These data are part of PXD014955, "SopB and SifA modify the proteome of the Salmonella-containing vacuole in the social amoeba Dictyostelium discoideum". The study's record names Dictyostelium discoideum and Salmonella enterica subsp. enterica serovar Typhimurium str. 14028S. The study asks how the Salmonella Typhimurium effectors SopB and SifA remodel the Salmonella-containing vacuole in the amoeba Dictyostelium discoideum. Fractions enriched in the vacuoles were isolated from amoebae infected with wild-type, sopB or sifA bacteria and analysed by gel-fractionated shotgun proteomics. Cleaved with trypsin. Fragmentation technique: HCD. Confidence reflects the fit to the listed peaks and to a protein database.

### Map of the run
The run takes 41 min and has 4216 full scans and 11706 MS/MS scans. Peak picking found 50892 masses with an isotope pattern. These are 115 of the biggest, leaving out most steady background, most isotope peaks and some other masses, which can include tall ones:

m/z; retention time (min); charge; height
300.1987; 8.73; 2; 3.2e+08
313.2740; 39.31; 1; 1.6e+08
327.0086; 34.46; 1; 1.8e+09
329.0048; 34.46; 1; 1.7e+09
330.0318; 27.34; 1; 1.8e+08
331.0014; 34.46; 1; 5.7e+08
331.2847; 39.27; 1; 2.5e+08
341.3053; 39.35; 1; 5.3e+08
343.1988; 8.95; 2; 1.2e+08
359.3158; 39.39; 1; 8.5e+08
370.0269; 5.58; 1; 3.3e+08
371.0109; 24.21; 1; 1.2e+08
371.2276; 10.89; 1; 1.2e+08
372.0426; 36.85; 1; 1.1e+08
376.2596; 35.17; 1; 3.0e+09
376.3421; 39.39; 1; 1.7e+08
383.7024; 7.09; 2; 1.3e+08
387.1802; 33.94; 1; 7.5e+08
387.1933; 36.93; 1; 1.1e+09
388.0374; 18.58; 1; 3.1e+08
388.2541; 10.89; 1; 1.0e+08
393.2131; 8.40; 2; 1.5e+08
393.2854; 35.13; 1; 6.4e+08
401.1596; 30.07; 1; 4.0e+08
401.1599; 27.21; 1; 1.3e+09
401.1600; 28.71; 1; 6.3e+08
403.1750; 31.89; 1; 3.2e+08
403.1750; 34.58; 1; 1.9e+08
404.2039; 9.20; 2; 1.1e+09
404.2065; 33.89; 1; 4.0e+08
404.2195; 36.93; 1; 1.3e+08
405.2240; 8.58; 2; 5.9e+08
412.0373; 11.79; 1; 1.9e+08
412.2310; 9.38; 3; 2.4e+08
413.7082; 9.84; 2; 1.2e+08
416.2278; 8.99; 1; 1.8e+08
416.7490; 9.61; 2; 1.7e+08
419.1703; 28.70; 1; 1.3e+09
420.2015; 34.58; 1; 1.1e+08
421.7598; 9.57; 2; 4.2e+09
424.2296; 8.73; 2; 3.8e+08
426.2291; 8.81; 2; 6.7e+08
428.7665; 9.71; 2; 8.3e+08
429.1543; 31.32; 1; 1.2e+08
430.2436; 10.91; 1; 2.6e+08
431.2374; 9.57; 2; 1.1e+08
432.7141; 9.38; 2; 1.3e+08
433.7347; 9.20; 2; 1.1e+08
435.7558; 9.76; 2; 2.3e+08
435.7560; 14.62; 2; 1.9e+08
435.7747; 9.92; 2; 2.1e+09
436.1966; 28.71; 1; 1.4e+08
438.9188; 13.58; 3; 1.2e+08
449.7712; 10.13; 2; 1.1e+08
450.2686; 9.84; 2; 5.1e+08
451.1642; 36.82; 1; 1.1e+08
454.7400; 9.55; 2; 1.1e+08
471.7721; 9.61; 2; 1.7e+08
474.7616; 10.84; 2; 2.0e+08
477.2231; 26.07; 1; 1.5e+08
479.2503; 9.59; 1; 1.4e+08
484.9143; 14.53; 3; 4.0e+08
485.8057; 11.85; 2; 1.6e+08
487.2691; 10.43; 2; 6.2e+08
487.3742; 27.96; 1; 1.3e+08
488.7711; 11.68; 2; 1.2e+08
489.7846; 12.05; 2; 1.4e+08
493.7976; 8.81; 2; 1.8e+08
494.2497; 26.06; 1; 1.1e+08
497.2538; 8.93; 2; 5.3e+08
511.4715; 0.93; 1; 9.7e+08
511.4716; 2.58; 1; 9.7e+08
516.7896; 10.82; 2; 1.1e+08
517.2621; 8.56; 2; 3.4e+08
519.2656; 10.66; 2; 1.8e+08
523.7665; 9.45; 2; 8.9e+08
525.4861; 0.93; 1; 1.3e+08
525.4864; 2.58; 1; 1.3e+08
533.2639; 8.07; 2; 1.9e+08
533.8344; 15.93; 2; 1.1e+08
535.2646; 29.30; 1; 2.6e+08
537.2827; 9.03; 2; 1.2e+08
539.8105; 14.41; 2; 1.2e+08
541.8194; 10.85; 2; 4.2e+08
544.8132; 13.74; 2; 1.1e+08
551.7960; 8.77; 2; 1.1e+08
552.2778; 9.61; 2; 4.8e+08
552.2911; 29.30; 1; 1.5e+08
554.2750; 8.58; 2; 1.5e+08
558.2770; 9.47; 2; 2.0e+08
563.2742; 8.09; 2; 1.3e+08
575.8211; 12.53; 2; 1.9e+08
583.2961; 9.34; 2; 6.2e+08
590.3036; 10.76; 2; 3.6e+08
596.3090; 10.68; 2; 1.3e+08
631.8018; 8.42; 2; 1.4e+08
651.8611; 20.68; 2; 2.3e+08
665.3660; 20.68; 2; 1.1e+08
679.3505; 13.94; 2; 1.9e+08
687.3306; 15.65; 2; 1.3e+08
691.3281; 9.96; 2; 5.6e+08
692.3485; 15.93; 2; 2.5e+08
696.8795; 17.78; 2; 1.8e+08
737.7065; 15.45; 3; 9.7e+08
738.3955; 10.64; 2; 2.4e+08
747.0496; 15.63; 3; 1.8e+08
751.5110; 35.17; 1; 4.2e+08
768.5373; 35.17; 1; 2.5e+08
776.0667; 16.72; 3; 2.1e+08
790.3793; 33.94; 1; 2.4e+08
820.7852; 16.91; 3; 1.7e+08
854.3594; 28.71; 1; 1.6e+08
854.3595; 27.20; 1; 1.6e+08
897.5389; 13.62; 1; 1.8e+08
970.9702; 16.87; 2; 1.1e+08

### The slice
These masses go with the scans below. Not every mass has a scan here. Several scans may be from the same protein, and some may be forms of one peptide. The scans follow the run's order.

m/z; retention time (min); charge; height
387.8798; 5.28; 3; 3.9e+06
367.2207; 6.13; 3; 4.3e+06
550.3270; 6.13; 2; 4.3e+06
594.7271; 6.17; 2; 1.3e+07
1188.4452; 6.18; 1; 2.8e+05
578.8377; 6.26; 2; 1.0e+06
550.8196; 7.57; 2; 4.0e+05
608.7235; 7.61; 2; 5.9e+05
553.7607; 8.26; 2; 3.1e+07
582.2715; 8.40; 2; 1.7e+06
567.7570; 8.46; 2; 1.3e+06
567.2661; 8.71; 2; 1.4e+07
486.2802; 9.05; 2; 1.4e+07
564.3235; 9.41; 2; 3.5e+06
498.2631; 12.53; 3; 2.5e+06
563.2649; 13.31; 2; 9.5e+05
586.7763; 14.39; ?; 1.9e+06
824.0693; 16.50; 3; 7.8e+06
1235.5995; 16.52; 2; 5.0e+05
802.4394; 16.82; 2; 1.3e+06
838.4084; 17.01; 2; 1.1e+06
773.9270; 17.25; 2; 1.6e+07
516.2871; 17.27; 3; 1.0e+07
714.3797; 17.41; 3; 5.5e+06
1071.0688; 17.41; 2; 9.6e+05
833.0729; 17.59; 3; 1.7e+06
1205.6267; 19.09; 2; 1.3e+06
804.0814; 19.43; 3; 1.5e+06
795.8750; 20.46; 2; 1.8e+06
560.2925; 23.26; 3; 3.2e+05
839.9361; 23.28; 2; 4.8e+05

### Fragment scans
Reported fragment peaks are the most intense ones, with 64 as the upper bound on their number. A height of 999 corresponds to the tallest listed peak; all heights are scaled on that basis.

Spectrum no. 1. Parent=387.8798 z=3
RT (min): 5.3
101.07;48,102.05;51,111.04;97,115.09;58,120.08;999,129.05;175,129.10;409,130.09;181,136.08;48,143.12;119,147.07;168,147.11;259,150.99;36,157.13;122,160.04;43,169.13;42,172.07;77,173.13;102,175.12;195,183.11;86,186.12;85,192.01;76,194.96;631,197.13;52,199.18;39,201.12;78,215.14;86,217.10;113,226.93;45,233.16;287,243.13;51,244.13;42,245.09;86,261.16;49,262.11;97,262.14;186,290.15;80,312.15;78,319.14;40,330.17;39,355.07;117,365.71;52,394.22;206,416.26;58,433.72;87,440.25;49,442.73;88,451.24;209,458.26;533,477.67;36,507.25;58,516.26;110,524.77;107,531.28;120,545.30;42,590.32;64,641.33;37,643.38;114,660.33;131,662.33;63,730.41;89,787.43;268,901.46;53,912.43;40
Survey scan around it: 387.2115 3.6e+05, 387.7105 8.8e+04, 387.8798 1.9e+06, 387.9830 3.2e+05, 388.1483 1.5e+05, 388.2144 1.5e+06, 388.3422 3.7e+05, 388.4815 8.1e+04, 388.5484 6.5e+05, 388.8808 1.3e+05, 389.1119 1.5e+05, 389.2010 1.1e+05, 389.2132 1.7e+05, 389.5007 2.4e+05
Putative IDs:
1) IFNGSGKPVDK | firm, 99%
Source protein: V-type proton ATPase subunit B (vatB, Q76NU1)
Fragment annotation: 120.08 = imm(F); 129.10 = y1-H2O; 130.09 = y1-NH3; 147.11 = y1; 169.13 = internal-PV-CO; 172.07 = internal-NG; 186.12 = internal-GK; 197.13 = internal-PV; 233.16 = a2; 244.13 = y2-H2O; 261.16 = b2; 262.14 = y2; 312.15 = internal-PVD; 319.14 = internal-FNG; 365.71 = y7 2+; 394.22 = y8 2+; 440.25 = y4-H2O; 442.73 = y9-NH3 2+; 451.24 = y9 2+; 458.26 = y4; 516.26 = y10-NH3 2+; 524.77 = y10 2+; 643.38 = y6; 730.41 = y7; 787.43 = y8

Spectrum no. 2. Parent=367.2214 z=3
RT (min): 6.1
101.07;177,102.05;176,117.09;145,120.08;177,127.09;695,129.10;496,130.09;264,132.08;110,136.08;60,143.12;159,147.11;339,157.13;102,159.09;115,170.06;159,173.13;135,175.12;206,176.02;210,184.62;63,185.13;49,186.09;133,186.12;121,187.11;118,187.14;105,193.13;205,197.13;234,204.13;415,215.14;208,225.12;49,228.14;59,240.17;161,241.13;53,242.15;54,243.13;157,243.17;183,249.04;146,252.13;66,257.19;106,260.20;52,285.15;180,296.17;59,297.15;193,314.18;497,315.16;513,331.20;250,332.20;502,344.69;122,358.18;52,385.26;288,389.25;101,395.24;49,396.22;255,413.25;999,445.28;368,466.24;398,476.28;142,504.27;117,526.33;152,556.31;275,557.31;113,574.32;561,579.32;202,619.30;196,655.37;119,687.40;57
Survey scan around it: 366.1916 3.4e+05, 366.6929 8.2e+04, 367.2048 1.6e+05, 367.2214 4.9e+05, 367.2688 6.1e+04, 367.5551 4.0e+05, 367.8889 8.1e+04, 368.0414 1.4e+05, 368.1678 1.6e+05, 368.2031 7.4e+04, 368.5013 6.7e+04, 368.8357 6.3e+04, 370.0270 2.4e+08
Putative IDs:
1) KGQVLEIQGK | firm, 99%
Source protein: V-type proton ATPase subunit B (vatB, Q76NU1)
Fragment annotation: 101.07 = imm(Q); 102.05 = imm(E); 129.10 = y1-H2O; 130.09 = y1-NH3; 147.11 = y1; 186.09 = internal-GQ; 186.12 = b2; 187.11 = y2-NH3; 204.13 = y2; 215.14 = internal-LE-CO; 225.12 = internal-LE-H2O; 228.14 = internal-QV; 242.15 = internal-IQ; 243.13 = internal-LE; 285.15 = internal-GQV; 296.17 = b3-H2O; 297.15 = b3-NH3; 314.18 = b3; 315.16 = y3-NH3; 332.20 = y3; 385.26 = a4; 395.24 = b4-H2O; 396.22 = b4-NH3; 413.25 = b4; 445.28 = y4; 526.33 = b5; 556.31 = y5-H2O; 574.32 = y5; 655.37 = b6; 687.40 = y6

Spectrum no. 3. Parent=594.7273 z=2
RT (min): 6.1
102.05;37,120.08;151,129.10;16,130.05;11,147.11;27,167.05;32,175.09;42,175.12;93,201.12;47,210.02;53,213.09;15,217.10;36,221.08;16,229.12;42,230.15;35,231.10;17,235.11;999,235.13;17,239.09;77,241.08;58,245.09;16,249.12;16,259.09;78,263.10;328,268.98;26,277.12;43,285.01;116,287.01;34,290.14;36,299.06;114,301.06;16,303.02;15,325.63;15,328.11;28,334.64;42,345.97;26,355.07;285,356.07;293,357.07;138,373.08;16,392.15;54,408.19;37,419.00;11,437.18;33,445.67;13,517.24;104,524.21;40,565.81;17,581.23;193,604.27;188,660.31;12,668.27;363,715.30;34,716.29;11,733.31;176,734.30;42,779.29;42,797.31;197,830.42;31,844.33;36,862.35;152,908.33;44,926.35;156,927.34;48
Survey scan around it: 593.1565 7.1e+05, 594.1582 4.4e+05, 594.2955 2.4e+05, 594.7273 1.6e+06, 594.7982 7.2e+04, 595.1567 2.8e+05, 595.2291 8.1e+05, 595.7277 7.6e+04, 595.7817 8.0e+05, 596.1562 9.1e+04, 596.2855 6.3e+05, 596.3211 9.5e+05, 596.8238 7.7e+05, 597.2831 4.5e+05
Putative IDs:
1) DFEESGSM[Oxidation]DR | firm, 99%
Source protein: V-type proton ATPase subunit B (vatB, Q76NU1)
Fragment annotation: 102.05 = imm(E); 120.08 = imm(F); 175.12 = y1; 231.10 = internal-EE-CO; 235.11 = a2; 241.08 = internal-EE-H2O; 245.09 = b2-H2O; 249.12 = internal-FE-CO; 259.09 = internal-EE; 263.10 = b2; 277.12 = internal-FE; 290.14 = y2; 325.63 = y6-H2O 2+; 334.64 = y6 2+; 392.15 = b3; 437.18 = y3; 517.24 = y5-CH4SO; 524.21 = y4; 581.23 = y5; 604.27 = y6-CH4SO; 668.27 = y6; 733.31 = y7-CH4SO; 779.29 = y7-H2O; 797.31 = y7; 862.35 = y8-CH4SO; 926.35 = y8

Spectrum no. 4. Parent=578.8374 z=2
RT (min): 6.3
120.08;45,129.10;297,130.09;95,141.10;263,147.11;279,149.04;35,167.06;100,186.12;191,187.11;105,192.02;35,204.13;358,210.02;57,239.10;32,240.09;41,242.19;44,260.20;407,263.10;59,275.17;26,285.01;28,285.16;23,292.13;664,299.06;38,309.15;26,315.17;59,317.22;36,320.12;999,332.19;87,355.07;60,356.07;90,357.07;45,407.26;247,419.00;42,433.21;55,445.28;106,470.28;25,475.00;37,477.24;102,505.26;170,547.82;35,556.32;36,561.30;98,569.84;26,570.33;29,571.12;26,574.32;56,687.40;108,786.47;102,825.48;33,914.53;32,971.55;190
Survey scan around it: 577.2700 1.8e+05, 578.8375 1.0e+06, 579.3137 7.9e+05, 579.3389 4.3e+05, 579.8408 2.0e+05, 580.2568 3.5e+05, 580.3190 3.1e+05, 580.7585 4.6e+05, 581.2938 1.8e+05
Relative to scan 2, the neutral mass is about 57.02 Da heavier. Shared peaks include scan 2's y1, y2, y3, y4, y5 and y6. Moved by the same mass: that scan's b4 to 470.28.
Putative IDs:
1) [Carbamidomethyl]-KGQVLEIQGK | fair, 75%
2) K[Carbamidomethyl]GQVLEIQGK | speculative, 15%
Positional isomers that this scan does not fully resolve.
Source protein: V-type proton ATPase subunit B (vatB, Q76NU1)
Fragment annotation (top candidate): 129.10 = y1-H2O; 130.09 = y1-NH3; 147.11 = y1; 186.12 = b1; 187.11 = y2-NH3; 204.13 = y2; 285.16 = internal-GQV; 315.17 = y3-NH3; 332.19 = y3; 445.28 = y4; 470.28 = b4; 569.84 = precursor-H2O 2+; 570.33 = precursor-NH3 2+; 574.32 = y5; 687.40 = y6; 786.47 = y7; 825.48 = b7; 914.53 = y8; 971.55 = y9

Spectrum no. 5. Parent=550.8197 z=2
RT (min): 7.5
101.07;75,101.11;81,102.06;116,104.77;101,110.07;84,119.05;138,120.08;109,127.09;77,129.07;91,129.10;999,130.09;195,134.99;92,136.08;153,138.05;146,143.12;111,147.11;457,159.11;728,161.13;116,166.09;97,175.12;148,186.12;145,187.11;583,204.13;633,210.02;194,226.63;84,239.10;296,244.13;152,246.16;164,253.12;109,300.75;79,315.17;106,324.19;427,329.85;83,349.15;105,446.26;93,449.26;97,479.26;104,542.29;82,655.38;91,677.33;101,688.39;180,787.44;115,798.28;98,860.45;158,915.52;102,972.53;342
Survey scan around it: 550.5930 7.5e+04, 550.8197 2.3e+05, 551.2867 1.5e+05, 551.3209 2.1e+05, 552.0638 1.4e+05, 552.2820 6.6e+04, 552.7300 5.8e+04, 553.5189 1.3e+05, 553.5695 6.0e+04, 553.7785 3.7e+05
Against scan 2, the neutral mass is about 0.98 Da heavier. The peaks in common include that scan's b2, b6, y1 and y2. Shifted by that mass: that scan's y4 to 446.26, y6 to 688.39.
Putative IDs:
1) KGQVLEIQ[Deamidated]GK | firm, 98%
Source protein: V-type proton ATPase subunit B (vatB, Q76NU1)
Fragment annotation: 101.07 = imm(Q); 101.11 = a1; 102.06 = imm(E); 129.10 = y1-H2O; 130.09 = y1-NH3; 147.11 = y1; 186.12 = b2; 187.11 = y2-NH3; 204.13 = y2; 315.17 = y3-H2O; 446.26 = y4; 449.26 = b8 2+; 655.38 = b6; 688.39 = y6; 787.44 = y7; 915.52 = y8; 972.53 = y9

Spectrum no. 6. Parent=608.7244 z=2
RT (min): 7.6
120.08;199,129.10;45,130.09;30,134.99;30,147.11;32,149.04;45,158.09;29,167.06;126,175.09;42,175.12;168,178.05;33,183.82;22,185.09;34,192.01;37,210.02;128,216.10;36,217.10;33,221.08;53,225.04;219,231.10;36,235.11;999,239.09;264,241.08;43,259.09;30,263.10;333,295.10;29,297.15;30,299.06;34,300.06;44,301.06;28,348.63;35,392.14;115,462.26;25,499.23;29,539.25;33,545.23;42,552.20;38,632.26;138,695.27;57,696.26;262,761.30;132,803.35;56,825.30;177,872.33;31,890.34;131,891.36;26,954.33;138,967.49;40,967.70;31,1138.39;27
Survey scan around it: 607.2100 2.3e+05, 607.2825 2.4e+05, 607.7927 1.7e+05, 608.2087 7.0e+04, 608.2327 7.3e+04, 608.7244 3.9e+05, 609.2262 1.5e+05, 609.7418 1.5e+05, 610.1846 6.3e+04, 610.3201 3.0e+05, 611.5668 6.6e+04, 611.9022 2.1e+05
Compared with scan 3, this peptide measures about 27.99 Da heavier. The peaks in common include scan 3's b2, b3 and y1. Shifted by that mass, divided by the ion's charge: that scan's y4 to 552.20, y6 to 696.26, y6 2+ to 348.63, y7 to 825.30, y8 to 954.33.
Putative IDs:
1) DFEESGS[Formyl]M[Oxidation]DR | fair, 75%
2) DFEES[Formyl]GSM[Oxidation]DR | speculative, 10%
Positional isomers that this scan does not fully resolve.
Source protein: V-type proton ATPase subunit B (vatB, Q76NU1)
Fragment annotation (top candidate): 120.08 = imm(F); 158.09 = y1-NH3; 175.12 = y1; 231.10 = internal-EE-CO; 235.11 = a2; 259.09 = internal-EE; 263.10 = b2; 348.63 = y6 2+; 392.14 = b3; 545.23 = y5-CH4SO; 552.20 = y4; 632.26 = y6-CH4SO; 696.26 = y6; 825.30 = y7; 954.33 = y8

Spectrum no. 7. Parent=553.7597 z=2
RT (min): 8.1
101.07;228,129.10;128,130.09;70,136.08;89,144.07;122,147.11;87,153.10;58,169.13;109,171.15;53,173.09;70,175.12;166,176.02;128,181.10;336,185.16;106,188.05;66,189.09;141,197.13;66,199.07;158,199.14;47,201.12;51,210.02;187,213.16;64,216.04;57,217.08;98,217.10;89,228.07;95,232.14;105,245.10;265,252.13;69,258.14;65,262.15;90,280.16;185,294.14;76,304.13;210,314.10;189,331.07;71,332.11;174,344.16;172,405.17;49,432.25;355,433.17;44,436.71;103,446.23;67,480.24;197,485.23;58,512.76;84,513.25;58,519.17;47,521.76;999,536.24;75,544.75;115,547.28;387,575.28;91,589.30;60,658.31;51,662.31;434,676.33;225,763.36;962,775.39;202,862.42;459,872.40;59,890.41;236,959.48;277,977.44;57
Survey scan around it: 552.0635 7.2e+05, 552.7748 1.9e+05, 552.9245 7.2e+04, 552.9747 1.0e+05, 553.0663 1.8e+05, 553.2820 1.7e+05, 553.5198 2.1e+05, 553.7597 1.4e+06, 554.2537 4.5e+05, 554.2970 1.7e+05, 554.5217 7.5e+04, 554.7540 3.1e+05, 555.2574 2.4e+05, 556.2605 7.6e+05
Putative IDs:
1) M[Oxidation]PVSEDSLGR | firm, 99%
Source protein: V-type proton ATPase subunit B (vatB, Q76NU1)
Fragment annotation: 175.12 = y1; 181.10 = b2-CH4SO; 217.10 = a2; 232.14 = y2; 245.10 = b2; 258.14 = internal-SLG; 280.16 = b3-CH4SO; 314.10 = internal-SED-H2O; 332.11 = internal-SED; 344.16 = b3; 432.25 = y4; 480.24 = y9 2+; 521.76 = precursor-CH4SO 2+; 544.75 = precursor-H2O 2+; 547.28 = y5; 658.31 = y6-H2O; 676.33 = y6; 763.36 = y7; 862.42 = y8; 959.48 = y9

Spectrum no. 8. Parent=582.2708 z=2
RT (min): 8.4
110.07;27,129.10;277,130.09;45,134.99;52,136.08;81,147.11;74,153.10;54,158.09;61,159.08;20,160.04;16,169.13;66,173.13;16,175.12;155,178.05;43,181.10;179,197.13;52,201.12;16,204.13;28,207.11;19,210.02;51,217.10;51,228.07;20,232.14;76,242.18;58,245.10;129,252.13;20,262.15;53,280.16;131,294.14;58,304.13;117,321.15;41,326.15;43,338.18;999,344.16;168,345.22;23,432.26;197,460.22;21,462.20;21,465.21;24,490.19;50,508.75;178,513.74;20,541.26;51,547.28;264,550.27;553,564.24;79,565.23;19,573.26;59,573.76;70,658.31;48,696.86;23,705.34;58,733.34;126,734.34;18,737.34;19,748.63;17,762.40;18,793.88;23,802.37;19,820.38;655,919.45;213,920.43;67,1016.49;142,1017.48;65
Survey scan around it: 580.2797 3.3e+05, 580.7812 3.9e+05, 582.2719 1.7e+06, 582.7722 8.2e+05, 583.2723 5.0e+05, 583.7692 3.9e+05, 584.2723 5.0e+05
Against scan 7, this peptide measures about 57.02 Da heavier. The peaks in common include that scan's b2, b3, y1, y2, y4 and y5. Shifted by that mass, divided by the ion's charge: scan 7's y6 to 733.34, y7 to 820.38, y8 to 919.45, y9 to 1016.49, y9 2+ to 508.75.
Putative IDs:
1) M[Oxidation]PVSE[Carbamidomethyl]DSLGR | fair, 75%
Source protein: V-type proton ATPase subunit B (vatB, Q76NU1), if the peptide is right
Fragment annotation: 158.09 = y1-NH3; 169.13 = internal-PV-CO; 173.13 = internal-SL-CO; 175.12 = y1; 181.10 = b2-CH4SO; 197.13 = internal-PV; 201.12 = internal-SL; 217.10 = a2; 232.14 = y2; 245.10 = b2; 280.16 = b3-CH4SO; 326.15 = b3-H2O; 344.16 = b3; 345.22 = y3; 432.26 = y4; 460.22 = y8 2+; 508.75 = y9 2+; 547.28 = y5; 550.27 = precursor-CH4SO 2+; 573.26 = precursor-H2O 2+; 573.76 = precursor-NH3 2+; 733.34 = y6; 802.37 = y7-H2O; 820.38 = y7; 919.45 = y8; 1016.49 = y9

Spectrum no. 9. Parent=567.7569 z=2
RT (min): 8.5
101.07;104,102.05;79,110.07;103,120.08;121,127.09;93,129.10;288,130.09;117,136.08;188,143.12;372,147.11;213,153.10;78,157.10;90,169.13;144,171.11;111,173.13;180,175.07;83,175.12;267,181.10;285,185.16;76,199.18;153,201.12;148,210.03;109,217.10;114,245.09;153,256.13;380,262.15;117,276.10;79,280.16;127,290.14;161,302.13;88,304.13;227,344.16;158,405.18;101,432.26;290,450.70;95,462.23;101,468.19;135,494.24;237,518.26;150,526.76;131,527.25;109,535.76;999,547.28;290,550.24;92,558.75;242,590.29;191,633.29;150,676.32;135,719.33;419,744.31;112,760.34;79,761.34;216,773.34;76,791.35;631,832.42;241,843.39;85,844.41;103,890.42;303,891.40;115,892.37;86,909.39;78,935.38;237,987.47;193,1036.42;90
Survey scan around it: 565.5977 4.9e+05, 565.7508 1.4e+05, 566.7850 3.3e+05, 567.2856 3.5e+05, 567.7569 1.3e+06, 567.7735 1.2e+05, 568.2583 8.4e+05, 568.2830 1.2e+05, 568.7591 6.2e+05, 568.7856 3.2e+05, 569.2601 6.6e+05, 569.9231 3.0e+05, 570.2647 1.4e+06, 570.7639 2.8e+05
Relative to scan 7, this peptide measures about 27.99 Da heavier. Shared peaks include scan 7's b2, b3, y1, y4, y5 and y6. Moved by the same mass, divided by the ion's charge: that scan's y7 to 791.35, y8 to 890.42, y9 to 987.47, y9 2+ to 494.24.
Putative IDs:
1) M[Oxidation]PVS[Formyl]EDSLGR | good, 90%
Source protein: V-type proton ATPase subunit B (vatB, Q76NU1)
Fragment annotation: 102.05 = imm(E); 175.12 = y1; 181.10 = b2-CH4SO; 217.10 = a2; 245.09 = b2; 280.16 = b3-CH4SO; 344.16 = b3; 432.26 = y4; 494.24 = y9 2+; 535.76 = precursor-CH4SO 2+; 547.28 = y5; 558.75 = precursor-H2O 2+; 676.32 = y6; 773.34 = y7-H2O; 791.35 = y7; 890.42 = y8; 987.47 = y9

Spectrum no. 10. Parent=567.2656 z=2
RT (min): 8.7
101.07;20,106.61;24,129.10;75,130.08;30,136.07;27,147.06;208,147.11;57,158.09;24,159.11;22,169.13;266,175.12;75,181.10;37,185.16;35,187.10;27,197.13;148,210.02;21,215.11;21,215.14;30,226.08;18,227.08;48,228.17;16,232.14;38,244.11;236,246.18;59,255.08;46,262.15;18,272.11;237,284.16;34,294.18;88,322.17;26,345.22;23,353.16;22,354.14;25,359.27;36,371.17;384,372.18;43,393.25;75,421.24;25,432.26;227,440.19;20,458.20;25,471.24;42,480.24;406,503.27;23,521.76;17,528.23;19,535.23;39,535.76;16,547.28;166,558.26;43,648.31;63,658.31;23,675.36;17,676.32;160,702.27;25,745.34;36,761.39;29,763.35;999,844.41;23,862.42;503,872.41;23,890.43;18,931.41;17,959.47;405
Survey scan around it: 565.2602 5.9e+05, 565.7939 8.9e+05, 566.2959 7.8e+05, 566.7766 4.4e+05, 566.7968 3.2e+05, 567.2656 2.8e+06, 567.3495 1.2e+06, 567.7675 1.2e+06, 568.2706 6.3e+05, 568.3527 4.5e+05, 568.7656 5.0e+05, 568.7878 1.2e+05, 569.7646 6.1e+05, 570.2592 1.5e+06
Compared with scan 7, the neutral mass is about 27.01 Da heavier. The peaks in common include scan 7's y2, y4, y5, y6, y7, y8, y9 and y9 2+. Moved by the same mass: scan 7's b2 to 272.11, b3 to 371.17.
Putative IDs:
1) [Carbamyl]-MPVSEDSLGR | good, 85%
Source protein: V-type proton ATPase subunit B (vatB, Q76NU1)
Fragment annotation: 147.06 = a1; 158.09 = y1-NH3; 169.13 = internal-PV-CO; 175.12 = y1; 187.10 = internal-VS; 197.13 = internal-PV; 215.11 = y2-NH3; 232.14 = y2; 244.11 = a2; 272.11 = b2; 284.16 = internal-PVS; 345.22 = y3; 353.16 = b3-H2O; 371.17 = b3; 432.26 = y4; 440.19 = b4-H2O; 458.20 = b4; 471.24 = y9-H2O 2+; 480.24 = y9 2+; 528.23 = internal-PVSED; 547.28 = y5; 558.26 = precursor-H2O 2+; 658.31 = y6-H2O; 676.32 = y6; 702.27 = b6; 745.34 = y7-H2O; 763.35 = y7; 844.41 = y8-H2O; 862.42 = y8; 959.47 = y9

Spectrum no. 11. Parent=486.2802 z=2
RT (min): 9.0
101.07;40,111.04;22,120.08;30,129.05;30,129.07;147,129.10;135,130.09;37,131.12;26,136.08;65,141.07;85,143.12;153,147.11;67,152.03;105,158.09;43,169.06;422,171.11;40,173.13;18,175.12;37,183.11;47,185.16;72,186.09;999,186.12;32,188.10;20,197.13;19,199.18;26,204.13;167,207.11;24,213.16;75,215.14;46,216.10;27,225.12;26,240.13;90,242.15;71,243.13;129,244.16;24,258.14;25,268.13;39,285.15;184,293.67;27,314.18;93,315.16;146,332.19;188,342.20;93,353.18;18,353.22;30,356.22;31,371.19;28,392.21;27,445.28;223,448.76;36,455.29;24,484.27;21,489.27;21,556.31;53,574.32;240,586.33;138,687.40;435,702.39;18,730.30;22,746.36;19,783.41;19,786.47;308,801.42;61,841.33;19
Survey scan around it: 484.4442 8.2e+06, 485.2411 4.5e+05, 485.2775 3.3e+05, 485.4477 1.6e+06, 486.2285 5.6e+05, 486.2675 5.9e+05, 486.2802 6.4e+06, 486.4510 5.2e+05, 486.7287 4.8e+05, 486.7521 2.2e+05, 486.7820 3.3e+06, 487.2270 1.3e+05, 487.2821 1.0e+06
Against scan 2, the neutral mass is about 128.10 Da lighter. The peaks in common include scan 2's y1, y2, y3, y4, y5 and y6. Shifted by that mass: that scan's b3 to 186.09 (b2 here), b4 to 285.15 (b3 here).
Putative IDs:
1) GQVLEIQGK | firm, 99%
Source protein: V-type proton ATPase subunit B (vatB, Q76NU1)
Fragment annotation: 101.07 = imm(Q); 129.10 = y1-H2O; 130.09 = y1-NH3; 147.11 = y1; 158.09 = a2; 169.06 = b2-NH3; 185.16 = internal-VL-CO; 186.09 = b2; 204.13 = y2; 213.16 = internal-VL; 215.14 = internal-LE-CO; 225.12 = internal-LE-H2O; 242.15 = internal-IQ; 243.13 = internal-LE; 268.13 = b3-NH3; 285.15 = b3; 314.18 = y3-H2O; 315.16 = y3-NH3; 332.19 = y3; 342.20 = internal-VLE; 353.18 = internal-EIQ-H2O; 356.22 = internal-LEI; 371.19 = internal-EIQ; 445.28 = y4; 448.76 = y8-H2O 2+; 455.29 = internal-VLEI; 484.27 = internal-LEIQ; 556.31 = y5-H2O; 574.32 = y5; 687.40 = y6; 786.47 = y7

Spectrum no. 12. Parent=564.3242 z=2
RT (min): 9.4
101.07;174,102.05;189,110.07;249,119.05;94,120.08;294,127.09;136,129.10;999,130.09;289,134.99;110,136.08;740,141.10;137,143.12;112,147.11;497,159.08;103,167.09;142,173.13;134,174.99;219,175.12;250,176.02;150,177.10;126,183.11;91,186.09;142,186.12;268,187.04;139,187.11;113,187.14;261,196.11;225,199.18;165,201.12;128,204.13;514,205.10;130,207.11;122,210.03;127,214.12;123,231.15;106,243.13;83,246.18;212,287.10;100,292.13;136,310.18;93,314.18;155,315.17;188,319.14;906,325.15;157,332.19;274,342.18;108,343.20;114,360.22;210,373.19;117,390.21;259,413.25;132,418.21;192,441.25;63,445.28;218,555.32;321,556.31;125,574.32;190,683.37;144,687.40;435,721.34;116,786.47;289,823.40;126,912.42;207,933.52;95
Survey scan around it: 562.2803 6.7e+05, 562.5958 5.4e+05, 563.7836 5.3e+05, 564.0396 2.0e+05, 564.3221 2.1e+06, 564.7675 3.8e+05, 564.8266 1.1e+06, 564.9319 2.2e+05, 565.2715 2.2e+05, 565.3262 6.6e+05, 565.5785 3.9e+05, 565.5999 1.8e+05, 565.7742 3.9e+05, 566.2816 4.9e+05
Relative to scan 2, the neutral mass is about 27.99 Da heavier. Shared peaks include scan 2's y1, y2, y3, y4, y5 and y6. Shifted by that mass: scan 2's b2 to 214.12, b3 to 342.18, b4 to 441.25, b6 to 683.37.
Putative IDs:
1) [Formyl]-KGQVLEIQGK | good, 85%
Source protein: V-type proton ATPase subunit B (vatB, Q76NU1)
Fragment annotation: 101.07 = imm(Q); 102.05 = imm(E); 129.10 = a1; 130.09 = y1-NH3; 147.11 = y1; 186.09 = internal-GQ; 186.12 = a2; 187.11 = y2-NH3; 196.11 = b2-H2O; 204.13 = y2; 214.12 = b2; 243.13 = internal-LE; 314.18 = a3; 315.17 = y3-NH3; 325.15 = b3-NH3; 332.19 = y3; 342.18 = b3; 390.21 = b7-NH3 2+; 413.25 = a4; 441.25 = b4; 445.28 = y4; 555.32 = precursor-H2O 2+; 556.31 = y5-H2O; 574.32 = y5; 683.37 = b6; 687.40 = y6; 786.47 = y7

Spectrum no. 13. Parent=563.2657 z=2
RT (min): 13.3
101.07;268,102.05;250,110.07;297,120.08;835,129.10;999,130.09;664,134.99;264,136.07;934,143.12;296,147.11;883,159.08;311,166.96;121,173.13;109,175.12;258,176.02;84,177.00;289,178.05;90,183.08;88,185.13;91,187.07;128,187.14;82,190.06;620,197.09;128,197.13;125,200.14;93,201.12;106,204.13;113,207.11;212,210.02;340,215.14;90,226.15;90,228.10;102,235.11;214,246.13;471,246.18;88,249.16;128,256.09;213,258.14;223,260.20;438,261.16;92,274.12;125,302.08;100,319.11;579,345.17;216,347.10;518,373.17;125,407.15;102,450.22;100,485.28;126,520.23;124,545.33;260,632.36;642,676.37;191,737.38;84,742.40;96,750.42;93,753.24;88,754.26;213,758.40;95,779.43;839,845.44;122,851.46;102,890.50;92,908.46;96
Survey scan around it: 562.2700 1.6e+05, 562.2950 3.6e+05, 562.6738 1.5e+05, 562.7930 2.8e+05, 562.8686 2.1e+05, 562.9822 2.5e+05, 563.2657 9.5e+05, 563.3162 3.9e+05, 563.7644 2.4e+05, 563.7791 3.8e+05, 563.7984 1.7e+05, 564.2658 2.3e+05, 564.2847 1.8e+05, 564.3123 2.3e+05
Putative IDs:
1) [Carbamidomethyl]-C[Carbamidomethyl]EFSGDILK | fair, 65%
2) C[Carbamidomethyl]E[Carbamidomethyl]FSGDILK | speculative, 10%
Positional isomers that this scan does not fully resolve.
Source protein: V-type proton ATPase subunit B (vatB, Q76NU1), if the peptide is right
Fragment annotation (top candidate): 102.05 = imm(E); 120.08 = imm(F); 129.10 = y1-H2O; 130.09 = y1-NH3; 147.11 = y1; 190.06 = a1; 260.20 = y2; 319.11 = a2; 347.10 = b2; 373.17 = internal-SGDI; 407.15 = internal-FSGD; 545.33 = y5; 632.36 = y6; 753.24 = b6; 779.43 = y7

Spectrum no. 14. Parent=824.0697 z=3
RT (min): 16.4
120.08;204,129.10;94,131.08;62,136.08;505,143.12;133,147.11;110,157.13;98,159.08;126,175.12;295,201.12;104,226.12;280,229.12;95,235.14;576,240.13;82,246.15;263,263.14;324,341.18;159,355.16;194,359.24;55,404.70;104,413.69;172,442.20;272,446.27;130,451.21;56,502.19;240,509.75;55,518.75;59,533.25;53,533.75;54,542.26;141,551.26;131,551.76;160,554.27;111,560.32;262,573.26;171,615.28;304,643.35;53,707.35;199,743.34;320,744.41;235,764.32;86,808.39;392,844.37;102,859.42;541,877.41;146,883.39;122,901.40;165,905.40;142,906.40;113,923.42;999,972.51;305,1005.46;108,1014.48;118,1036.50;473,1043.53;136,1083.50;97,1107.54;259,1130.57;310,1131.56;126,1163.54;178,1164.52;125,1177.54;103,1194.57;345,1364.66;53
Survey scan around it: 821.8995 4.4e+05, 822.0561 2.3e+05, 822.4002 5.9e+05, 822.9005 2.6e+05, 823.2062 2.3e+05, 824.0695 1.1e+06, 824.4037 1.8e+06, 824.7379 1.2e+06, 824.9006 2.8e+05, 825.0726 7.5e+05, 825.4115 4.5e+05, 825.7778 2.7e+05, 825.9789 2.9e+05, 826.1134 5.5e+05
Putative IDs:
1) VYPQEM[Oxidation]IQTGISAIDTM[Oxidation]NSIAR | firm, 99%
Source protein: V-type proton ATPase subunit B (vatB, Q76NU1)
Fragment annotation: 131.08 = internal-TG-CO; 136.08 = imm(Y); 159.08 = internal-TG; 175.12 = y1; 201.12 = internal-IS; 226.12 = internal-PQ; 229.12 = internal-ID; 235.14 = a2; 246.15 = y2; 263.14 = b2; 355.16 = internal-PQE; 359.24 = y3; 404.70 = y7 2+; 446.27 = y4; 502.19 = internal-PQEM[Oxidation]; 509.75 = y9-H2O 2+; 518.75 = y9 2+; 554.27 = y10 2+; 560.32 = y5; 615.28 = internal-PQEM[Oxidation]I; 643.35 = y6-CH4SO; 707.35 = y6; 743.34 = internal-PQEM[Oxidation]IQ; 764.32 = b6; 808.39 = y7; 859.42 = y8-CH4SO; 877.41 = b7; 905.40 = y8-H2O; 906.40 = y8-NH3; 923.42 = y8; 972.51 = y9-CH4SO; 1005.46 = b8; 1036.50 = y9; 1107.54 = y10; 1130.57 = y11-CH4SO; 1163.54 = b10; 1177.54 = y11-NH3; 1194.57 = y11; 1364.66 = y13

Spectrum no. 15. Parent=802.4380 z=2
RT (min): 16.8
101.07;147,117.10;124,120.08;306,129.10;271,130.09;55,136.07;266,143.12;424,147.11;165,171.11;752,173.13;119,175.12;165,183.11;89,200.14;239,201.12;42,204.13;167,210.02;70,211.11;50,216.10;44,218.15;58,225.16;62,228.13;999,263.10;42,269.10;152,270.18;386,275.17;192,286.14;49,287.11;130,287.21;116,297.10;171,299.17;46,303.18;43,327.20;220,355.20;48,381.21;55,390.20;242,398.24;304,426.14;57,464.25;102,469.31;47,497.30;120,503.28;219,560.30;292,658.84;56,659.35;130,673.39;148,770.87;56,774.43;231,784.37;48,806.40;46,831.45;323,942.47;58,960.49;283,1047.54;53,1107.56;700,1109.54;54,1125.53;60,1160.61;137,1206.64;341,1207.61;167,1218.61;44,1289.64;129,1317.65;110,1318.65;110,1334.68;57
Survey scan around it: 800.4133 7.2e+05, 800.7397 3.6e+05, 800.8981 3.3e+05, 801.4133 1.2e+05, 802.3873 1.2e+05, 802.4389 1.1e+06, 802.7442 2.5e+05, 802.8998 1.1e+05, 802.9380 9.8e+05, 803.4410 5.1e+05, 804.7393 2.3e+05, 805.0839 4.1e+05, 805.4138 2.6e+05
Putative IDs:
1) AVVQVFEGTIGID[Carbamidomethyl]AK | fair, 75%
Source protein: V-type proton ATPase subunit B (vatB, Q76NU1), if the peptide is right
Fragment annotation: 101.07 = imm(Q); 120.08 = imm(F); 129.10 = y1-H2O; 130.09 = y1-NH3; 143.12 = a2; 147.11 = y1; 171.11 = b2; 200.14 = y2-H2O; 201.12 = y2-NH3; 218.15 = y2; 228.13 = internal-VQ; 270.18 = b3; 286.14 = internal-ID[Carbamidomethyl]; 327.20 = internal-VVQ; 381.21 = b4-NH3; 390.20 = y3; 398.24 = b4; 469.31 = a5; 497.30 = b5; 503.28 = y4; 560.30 = y5; 658.84 = y12-H2O 2+; 673.39 = y6; 774.43 = y7; 831.45 = y8; 960.49 = y9; 1107.56 = y10; 1206.64 = y11; 1334.68 = y12

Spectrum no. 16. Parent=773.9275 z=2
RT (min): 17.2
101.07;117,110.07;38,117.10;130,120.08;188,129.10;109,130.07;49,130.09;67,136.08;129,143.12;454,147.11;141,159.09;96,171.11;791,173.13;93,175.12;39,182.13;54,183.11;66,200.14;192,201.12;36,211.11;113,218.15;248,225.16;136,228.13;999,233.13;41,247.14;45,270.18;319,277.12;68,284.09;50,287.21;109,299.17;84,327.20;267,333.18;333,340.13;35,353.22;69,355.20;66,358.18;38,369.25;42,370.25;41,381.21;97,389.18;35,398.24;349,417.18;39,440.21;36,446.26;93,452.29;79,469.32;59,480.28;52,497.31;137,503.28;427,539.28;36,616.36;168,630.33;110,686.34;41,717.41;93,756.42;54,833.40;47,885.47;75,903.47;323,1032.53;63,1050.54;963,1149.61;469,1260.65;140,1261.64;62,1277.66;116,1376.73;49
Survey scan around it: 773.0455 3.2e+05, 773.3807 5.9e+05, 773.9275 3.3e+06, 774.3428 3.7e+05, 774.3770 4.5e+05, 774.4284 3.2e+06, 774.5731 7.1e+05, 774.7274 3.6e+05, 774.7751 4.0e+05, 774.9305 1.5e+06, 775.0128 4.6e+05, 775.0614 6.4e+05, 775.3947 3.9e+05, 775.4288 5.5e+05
Putative IDs:
1) AVVQVFEGTIGIDAK | firm, 99%
Source protein: V-type proton ATPase subunit B (vatB, Q76NU1)
Fragment annotation: 101.07 = imm(Q); 120.08 = imm(F); 129.10 = y1-H2O; 130.09 = y1-NH3; 143.12 = a2; 147.11 = y1; 171.11 = b2; 200.14 = y2-H2O; 201.12 = y2-NH3; 218.15 = y2; 228.13 = internal-VQ; 247.14 = internal-VF; 270.18 = b3; 277.12 = internal-FE; 327.20 = internal-VVQ; 333.18 = y3; 370.25 = a4; 381.21 = b4-NH3; 398.24 = b4; 446.26 = y4; 469.32 = a5; 480.28 = b5-NH3; 497.31 = b5; 503.28 = y5; 616.36 = y6; 630.33 = y12-H2O 2+; 717.41 = y7; 756.42 = y8-H2O; 885.47 = y9-H2O; 903.47 = y9; 1032.53 = y10-H2O; 1050.54 = y10; 1149.61 = y11; 1260.65 = y12-NH3; 1277.66 = y12; 1376.73 = y13

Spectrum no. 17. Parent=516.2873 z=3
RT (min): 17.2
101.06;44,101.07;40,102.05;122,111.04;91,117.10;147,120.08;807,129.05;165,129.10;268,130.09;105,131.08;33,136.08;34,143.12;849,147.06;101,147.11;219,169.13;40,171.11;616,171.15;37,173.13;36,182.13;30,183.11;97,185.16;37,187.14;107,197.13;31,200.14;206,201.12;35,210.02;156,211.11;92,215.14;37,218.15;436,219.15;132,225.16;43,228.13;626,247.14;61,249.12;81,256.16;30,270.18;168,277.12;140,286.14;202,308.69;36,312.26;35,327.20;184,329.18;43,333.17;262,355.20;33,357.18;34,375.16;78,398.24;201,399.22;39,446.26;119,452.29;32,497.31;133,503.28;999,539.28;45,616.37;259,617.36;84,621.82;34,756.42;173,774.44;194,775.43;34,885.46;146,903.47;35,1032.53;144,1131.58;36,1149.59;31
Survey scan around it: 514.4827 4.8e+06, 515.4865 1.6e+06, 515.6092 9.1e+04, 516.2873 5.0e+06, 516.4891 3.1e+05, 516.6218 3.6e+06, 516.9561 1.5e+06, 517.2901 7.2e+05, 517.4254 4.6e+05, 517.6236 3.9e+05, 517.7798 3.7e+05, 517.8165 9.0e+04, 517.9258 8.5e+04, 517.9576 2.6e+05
Same neutral mass as scan 16, at another charge and at about the same time. Shared peaks include scan 16's y1, y2, y3, y4, y5, y6, y9 and y11.
Putative IDs:
1) AVVQVFEGTIGIDAK | firm, 99%
Source protein: V-type proton ATPase subunit B (vatB, Q76NU1)
Fragment annotation: 101.07 = imm(Q); 102.05 = imm(E); 120.08 = imm(F); 129.10 = y1-H2O; 130.09 = y1-NH3; 143.12 = a2; 147.11 = y1; 171.11 = b2; 187.14 = internal-TI-CO; 197.13 = internal-TI-H2O; 200.14 = y2-H2O; 201.12 = y2-NH3; 215.14 = internal-TI; 218.15 = y2; 219.15 = internal-VF-CO; 228.13 = internal-VQ; 247.14 = internal-VF; 249.12 = internal-FE-CO; 270.18 = b3; 277.12 = internal-FE; 286.14 = internal-GID; 308.69 = y6 2+; 327.20 = internal-VVQ; 329.18 = internal-GTIG; 333.17 = y3; 357.18 = internal-GIDA; 398.24 = b4; 399.22 = internal-IGID; 446.26 = y4; 497.31 = b5; 503.28 = y5; 616.37 = y6; 756.42 = y8-H2O; 774.44 = y8; 885.46 = y9-H2O; 903.47 = y9; 1032.53 = y10-H2O; 1131.58 = y11-H2O; 1149.59 = y11

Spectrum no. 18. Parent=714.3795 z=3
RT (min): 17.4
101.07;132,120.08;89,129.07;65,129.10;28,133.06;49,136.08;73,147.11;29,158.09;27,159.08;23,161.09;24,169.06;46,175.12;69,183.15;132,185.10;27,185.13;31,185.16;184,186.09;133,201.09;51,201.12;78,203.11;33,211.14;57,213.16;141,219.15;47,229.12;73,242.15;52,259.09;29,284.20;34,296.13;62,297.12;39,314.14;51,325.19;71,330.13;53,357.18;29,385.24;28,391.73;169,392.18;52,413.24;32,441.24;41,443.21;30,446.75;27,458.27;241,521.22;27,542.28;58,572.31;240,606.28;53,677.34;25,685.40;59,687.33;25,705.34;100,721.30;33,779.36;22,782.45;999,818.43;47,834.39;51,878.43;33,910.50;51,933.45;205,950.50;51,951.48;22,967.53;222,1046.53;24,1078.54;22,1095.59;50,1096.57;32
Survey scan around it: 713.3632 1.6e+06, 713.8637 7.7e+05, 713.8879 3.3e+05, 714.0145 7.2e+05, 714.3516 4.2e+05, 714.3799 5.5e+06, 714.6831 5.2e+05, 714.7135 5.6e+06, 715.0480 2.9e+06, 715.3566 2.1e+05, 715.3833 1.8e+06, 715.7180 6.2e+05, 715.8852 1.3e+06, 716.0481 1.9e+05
Putative IDs:
1) VLAEEYLDIQGQPINPSVR | firm, 99%
Source protein: V-type proton ATPase subunit B (vatB, Q76NU1)
Fragment annotation: 101.07 = imm(Q); 136.08 = imm(Y); 158.09 = y1-NH3; 175.12 = y1; 183.15 = internal-PI-CO; 185.13 = internal-LA; 185.16 = a2; 186.09 = internal-QG; 201.09 = internal-AE; 201.12 = internal-LD-CO; 211.14 = internal-PI; 213.16 = b2; 229.12 = internal-LD; 242.15 = internal-IQ; 259.09 = internal-EE; 284.20 = b3; 325.19 = internal-PIN; 330.13 = internal-AEE; 357.18 = internal-DIQ; 385.24 = a4; 391.73 = y7 2+; 392.18 = internal-YLD; 413.24 = b4; 441.24 = y4-NH3; 443.21 = internal-LAEE; 446.75 = y8-H2O 2+; 458.27 = y4; 521.22 = internal-EYLD; 542.28 = b5; 572.31 = y5; 685.40 = y6; 687.33 = b6-H2O; 705.34 = b6; 782.45 = y7; 818.43 = b7; 910.50 = y8; 933.45 = b8; 950.50 = y9-NH3; 967.53 = y9; 1095.59 = y10

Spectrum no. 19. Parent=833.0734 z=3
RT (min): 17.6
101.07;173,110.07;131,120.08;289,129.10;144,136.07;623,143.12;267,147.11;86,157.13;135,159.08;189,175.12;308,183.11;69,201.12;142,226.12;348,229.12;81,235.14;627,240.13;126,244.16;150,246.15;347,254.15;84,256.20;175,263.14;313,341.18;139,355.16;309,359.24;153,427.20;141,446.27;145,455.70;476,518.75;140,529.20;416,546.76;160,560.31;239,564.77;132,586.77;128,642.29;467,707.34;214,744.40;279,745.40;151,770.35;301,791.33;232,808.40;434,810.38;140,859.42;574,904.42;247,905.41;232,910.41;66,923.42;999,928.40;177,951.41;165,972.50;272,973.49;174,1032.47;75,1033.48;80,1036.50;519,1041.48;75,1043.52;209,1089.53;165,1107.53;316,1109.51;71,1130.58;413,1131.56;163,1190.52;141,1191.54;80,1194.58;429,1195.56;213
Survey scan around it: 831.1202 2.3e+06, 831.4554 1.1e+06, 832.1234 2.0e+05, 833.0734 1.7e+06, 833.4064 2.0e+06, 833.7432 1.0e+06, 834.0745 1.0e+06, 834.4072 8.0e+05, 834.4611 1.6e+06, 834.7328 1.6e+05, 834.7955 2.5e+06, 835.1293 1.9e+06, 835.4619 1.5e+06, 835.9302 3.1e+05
Putative IDs:
1) [Carbamyl]-VYPQEMIQTGISAIDTM[Oxidation]NSIAR | speculative, 30%
Source protein: V-type proton ATPase subunit B (vatB, Q76NU1), if the peptide is right
Fragment annotation: 101.07 = imm(Q); 136.07 = imm(Y); 159.08 = internal-TG; 175.12 = y1; 183.11 = internal-IS-H2O; 201.12 = internal-IS; 226.12 = internal-PQ; 229.12 = internal-ID; 246.15 = y2; 355.16 = internal-PQE; 359.24 = y3; 446.27 = y4; 518.75 = y9 2+; 560.31 = y5; 642.29 = b5-H2O; 707.34 = y6; 791.33 = b6; 808.40 = y7; 859.42 = y8-CH4SO; 904.42 = b7; 905.41 = y8-H2O; 923.42 = y8; 972.50 = y9-CH4SO; 1032.47 = b8; 1033.48 = b8 M+1; 1036.50 = y9; 1089.53 = y10-H2O; 1107.53 = y10; 1130.58 = y11-CH4SO; 1194.58 = y11

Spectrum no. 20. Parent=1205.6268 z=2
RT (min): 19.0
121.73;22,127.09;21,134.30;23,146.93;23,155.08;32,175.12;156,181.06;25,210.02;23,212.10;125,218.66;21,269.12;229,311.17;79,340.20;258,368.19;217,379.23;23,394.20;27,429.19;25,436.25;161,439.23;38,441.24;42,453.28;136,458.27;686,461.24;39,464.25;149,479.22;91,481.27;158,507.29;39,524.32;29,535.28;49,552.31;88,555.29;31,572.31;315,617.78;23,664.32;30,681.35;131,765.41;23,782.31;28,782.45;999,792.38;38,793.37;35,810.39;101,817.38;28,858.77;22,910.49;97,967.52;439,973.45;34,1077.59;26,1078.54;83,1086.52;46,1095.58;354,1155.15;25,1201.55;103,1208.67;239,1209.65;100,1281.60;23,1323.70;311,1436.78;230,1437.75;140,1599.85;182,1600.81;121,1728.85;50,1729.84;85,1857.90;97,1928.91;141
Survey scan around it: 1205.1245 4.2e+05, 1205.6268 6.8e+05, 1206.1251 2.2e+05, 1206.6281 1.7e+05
Putative IDs:
1) GPNVLAEEYLDIQGQPINPSVR picked at isotope +1 | firm, 99%
Source protein: V-type proton ATPase subunit B (vatB, Q76NU1)
Fragment annotation: 127.09 = a2; 155.08 = b2; 175.12 = y1; 212.10 = internal-PN; 269.12 = b3; 311.17 = internal-PNV; 340.20 = a4; 368.19 = b4; 441.24 = y4-NH3; 453.28 = a5; 458.27 = y4; 464.25 = b5-NH3; 481.27 = b5; 524.32 = a6; 535.28 = b6-NH3; 552.31 = b6; 555.29 = y5-NH3; 572.31 = y5; 664.32 = b7-NH3; 681.35 = b7; 765.41 = y7-NH3; 782.45 = y7; 792.38 = b8-H2O; 793.37 = b8-NH3; 810.39 = b8; 910.49 = y8; 967.52 = y9; 973.45 = b9; 1077.59 = y10-H2O; 1078.54 = y10-NH3; 1086.52 = b10; 1095.58 = y10; 1201.55 = b11; 1208.67 = y11; 1323.70 = y12; 1436.78 = y13; 1599.85 = y14; 1728.85 = y15; 1729.84 = y15 M+1; 1857.90 = y16

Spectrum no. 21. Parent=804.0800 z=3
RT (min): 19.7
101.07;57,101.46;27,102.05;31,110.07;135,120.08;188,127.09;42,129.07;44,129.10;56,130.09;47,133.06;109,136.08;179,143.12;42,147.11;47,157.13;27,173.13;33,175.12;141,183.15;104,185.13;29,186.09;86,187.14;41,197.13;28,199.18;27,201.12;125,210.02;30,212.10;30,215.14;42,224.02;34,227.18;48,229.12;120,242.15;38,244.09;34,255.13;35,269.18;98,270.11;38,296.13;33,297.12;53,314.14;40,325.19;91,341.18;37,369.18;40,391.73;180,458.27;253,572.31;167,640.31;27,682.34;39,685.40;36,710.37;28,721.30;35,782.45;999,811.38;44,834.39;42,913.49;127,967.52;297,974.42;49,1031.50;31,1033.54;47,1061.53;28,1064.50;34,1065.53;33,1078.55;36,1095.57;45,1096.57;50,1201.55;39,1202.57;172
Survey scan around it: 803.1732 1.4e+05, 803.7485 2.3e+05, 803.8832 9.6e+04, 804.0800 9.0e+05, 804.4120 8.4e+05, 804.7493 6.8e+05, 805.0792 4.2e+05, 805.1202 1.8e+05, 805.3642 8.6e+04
Against scan 18, the neutral mass is about 269.10 Da heavier. The peaks in common include scan 18's y1, y4, y5, y6, y7, y7 2+, y9 and y10. Shifted by that mass: that scan's b4 to 682.34 (b7 here), b5 to 811.38 (b8 here), b8 to 1202.57 (b11 here).
Putative IDs:
1) GPN[Deamidated]VLAEEYLDIQGQPINPSVR | good, 95%
Source protein: V-type proton ATPase subunit B (vatB, Q76NU1)
Fragment annotation: 101.07 = imm(Q); 102.05 = imm(E); 127.09 = a2; 136.08 = imm(Y); 157.13 = internal-LA-CO; 175.12 = y1; 185.13 = internal-LA; 186.09 = internal-QG; 201.12 = internal-LD-CO; 212.10 = internal-NP; 229.12 = internal-LD; 242.15 = internal-IQ; 270.11 = b3; 314.14 = internal-QGQ; 325.19 = internal-PIN; 341.18 = a4; 369.18 = b4; 391.73 = y7 2+; 458.27 = y4; 572.31 = y5; 682.34 = b7; 685.40 = y6; 782.45 = y7; 811.38 = b8; 967.52 = y9; 1078.55 = y10-NH3; 1095.57 = y10; 1096.57 = y10 M+1; 1202.57 = b11

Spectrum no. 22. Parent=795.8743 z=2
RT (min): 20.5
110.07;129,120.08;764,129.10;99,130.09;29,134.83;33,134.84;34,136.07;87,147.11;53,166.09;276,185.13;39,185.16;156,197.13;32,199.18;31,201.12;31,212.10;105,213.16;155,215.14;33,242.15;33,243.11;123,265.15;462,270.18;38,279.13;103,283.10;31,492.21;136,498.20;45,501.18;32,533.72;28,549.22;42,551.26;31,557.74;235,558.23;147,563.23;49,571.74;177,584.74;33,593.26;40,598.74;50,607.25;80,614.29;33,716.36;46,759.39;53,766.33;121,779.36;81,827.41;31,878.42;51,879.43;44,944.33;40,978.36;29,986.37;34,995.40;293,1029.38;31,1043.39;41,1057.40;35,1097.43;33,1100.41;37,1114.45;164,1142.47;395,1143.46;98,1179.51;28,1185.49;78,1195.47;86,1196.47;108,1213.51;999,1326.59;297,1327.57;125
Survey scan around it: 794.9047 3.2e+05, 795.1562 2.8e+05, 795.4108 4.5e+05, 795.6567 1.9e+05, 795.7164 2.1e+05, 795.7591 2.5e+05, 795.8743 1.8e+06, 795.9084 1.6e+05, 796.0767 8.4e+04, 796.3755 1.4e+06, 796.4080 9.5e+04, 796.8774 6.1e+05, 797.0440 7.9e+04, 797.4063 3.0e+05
Putative IDs:
1) GVIDDHEDNFAIVF | firm, 99%
Source protein: V-type proton ATPase subunit B (vatB, Q76NU1)
Fragment annotation: 110.07 = imm(H); 120.08 = imm(F); 129.10 = a2; 166.09 = y1; 185.13 = internal-AI; 185.16 = internal-VI-CO; 213.16 = internal-VI; 265.15 = y2; 270.18 = b3; 498.20 = b9 2+; 563.23 = b10-NH3 2+; 571.74 = b10 2+; 598.74 = b11-NH3 2+; 607.25 = b11 2+; 766.33 = b7; 995.40 = b9; 1142.47 = b10; 1196.47 = b11-NH3; 1213.51 = b11; 1326.59 = b12

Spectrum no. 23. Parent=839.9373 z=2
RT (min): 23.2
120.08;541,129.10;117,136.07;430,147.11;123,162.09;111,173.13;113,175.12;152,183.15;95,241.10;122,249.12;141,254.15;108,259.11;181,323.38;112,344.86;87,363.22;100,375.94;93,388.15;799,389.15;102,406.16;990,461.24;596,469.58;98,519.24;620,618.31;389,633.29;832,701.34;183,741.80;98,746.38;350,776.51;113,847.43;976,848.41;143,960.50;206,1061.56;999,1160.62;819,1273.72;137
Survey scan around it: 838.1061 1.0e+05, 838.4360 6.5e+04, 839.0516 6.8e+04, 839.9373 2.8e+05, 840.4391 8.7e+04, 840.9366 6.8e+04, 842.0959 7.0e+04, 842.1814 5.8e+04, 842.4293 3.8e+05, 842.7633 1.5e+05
Putative IDs:
1) [Acetyl]-FSEIVTLTLGDGTQR | good, 90%
Source protein: V-type proton ATPase subunit B (vatB, Q76NU1)
Fragment annotation: 120.08 = imm(F); 162.09 = a1; 175.12 = y1; 249.12 = a2; 259.11 = b2-H2O; 388.15 = b3-H2O; 406.16 = b3; 461.24 = y4; 519.24 = b4; 618.31 = b5; 633.29 = y6; 701.34 = b6-H2O; 746.38 = y7; 847.43 = y8; 960.50 = y9; 1061.56 = y10; 1160.62 = y11

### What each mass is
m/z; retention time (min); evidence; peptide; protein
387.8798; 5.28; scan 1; IFNGSGKPVDK; vatB
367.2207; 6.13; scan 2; KGQVLEIQGK; vatB
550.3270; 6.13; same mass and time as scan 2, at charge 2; KGQVLEIQGK; vatB
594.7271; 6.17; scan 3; DFEESGSM[Oxidation]DR; vatB
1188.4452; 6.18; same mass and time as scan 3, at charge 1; DFEESGSM[Oxidation]DR; vatB
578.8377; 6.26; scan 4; [Carbamidomethyl]-KGQVLEIQGK (site uncertain); vatB
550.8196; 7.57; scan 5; KGQVLEIQ[Deamidated]GK; vatB
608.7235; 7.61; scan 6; DFEESGS[Formyl]M[Oxidation]DR (site uncertain); vatB
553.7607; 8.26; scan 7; M[Oxidation]PVSEDSLGR; vatB
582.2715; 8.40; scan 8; M[Oxidation]PVSE[Carbamidomethyl]DSLGR (uncertain); vatB, if the peptide is right
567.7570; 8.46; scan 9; M[Oxidation]PVS[Formyl]EDSLGR; vatB
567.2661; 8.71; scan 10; [Carbamyl]-MPVSEDSLGR; vatB
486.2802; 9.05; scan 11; GQVLEIQGK; vatB
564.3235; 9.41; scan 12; [Formyl]-KGQVLEIQGK; vatB
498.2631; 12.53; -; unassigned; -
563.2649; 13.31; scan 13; [Carbamidomethyl]-C[Carbamidomethyl]EFSGDILK (uncertain); vatB, if the peptide is right
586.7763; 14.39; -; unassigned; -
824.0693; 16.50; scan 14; VYPQEM[Oxidation]IQTGISAIDTM[Oxidation]NSIAR; vatB
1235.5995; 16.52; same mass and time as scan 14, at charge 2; VYPQEM[Oxidation]IQTGISAIDTM[Oxidation]NSIAR; vatB
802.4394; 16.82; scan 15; AVVQVFEGTIGID[Carbamidomethyl]AK (uncertain); vatB, if the peptide is right
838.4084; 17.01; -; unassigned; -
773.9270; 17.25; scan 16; AVVQVFEGTIGIDAK; vatB
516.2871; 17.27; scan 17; AVVQVFEGTIGIDAK; vatB
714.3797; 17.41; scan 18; VLAEEYLDIQGQPINPSVR; vatB
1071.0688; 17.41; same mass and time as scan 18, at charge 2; VLAEEYLDIQGQPINPSVR; vatB
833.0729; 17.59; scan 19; [Carbamyl]-VYPQEMIQTGISAIDTM[Oxidation]NSIAR (only a guess); vatB, if the peptide is right
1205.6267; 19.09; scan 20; GPNVLAEEYLDIQGQPINPSVR picked at isotope +1; vatB
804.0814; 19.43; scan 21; GPN[Deamidated]VLAEEYLDIQGQPINPSVR; vatB
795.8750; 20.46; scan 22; GVIDDHEDNFAIVF; vatB
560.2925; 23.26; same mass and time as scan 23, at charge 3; [Acetyl]-FSEIVTLTLGDGTQR; vatB
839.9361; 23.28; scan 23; [Acetyl]-FSEIVTLTLGDGTQR; vatB

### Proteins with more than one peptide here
- Scans 1, 2, 3, 4, 5, 6, 7, 9, 10, 11, 12, 14, 16, 17, 18, 20, 21, 22 and 23: 11 peptides of V-type proton ATPase subunit B (vatB, Q76NU1). These scans cover residues 44-68, 70-84, 97-161, 195-208 and 224-233 of its 493 residues. Scans 8, 13, 15 and 19 may belong here too.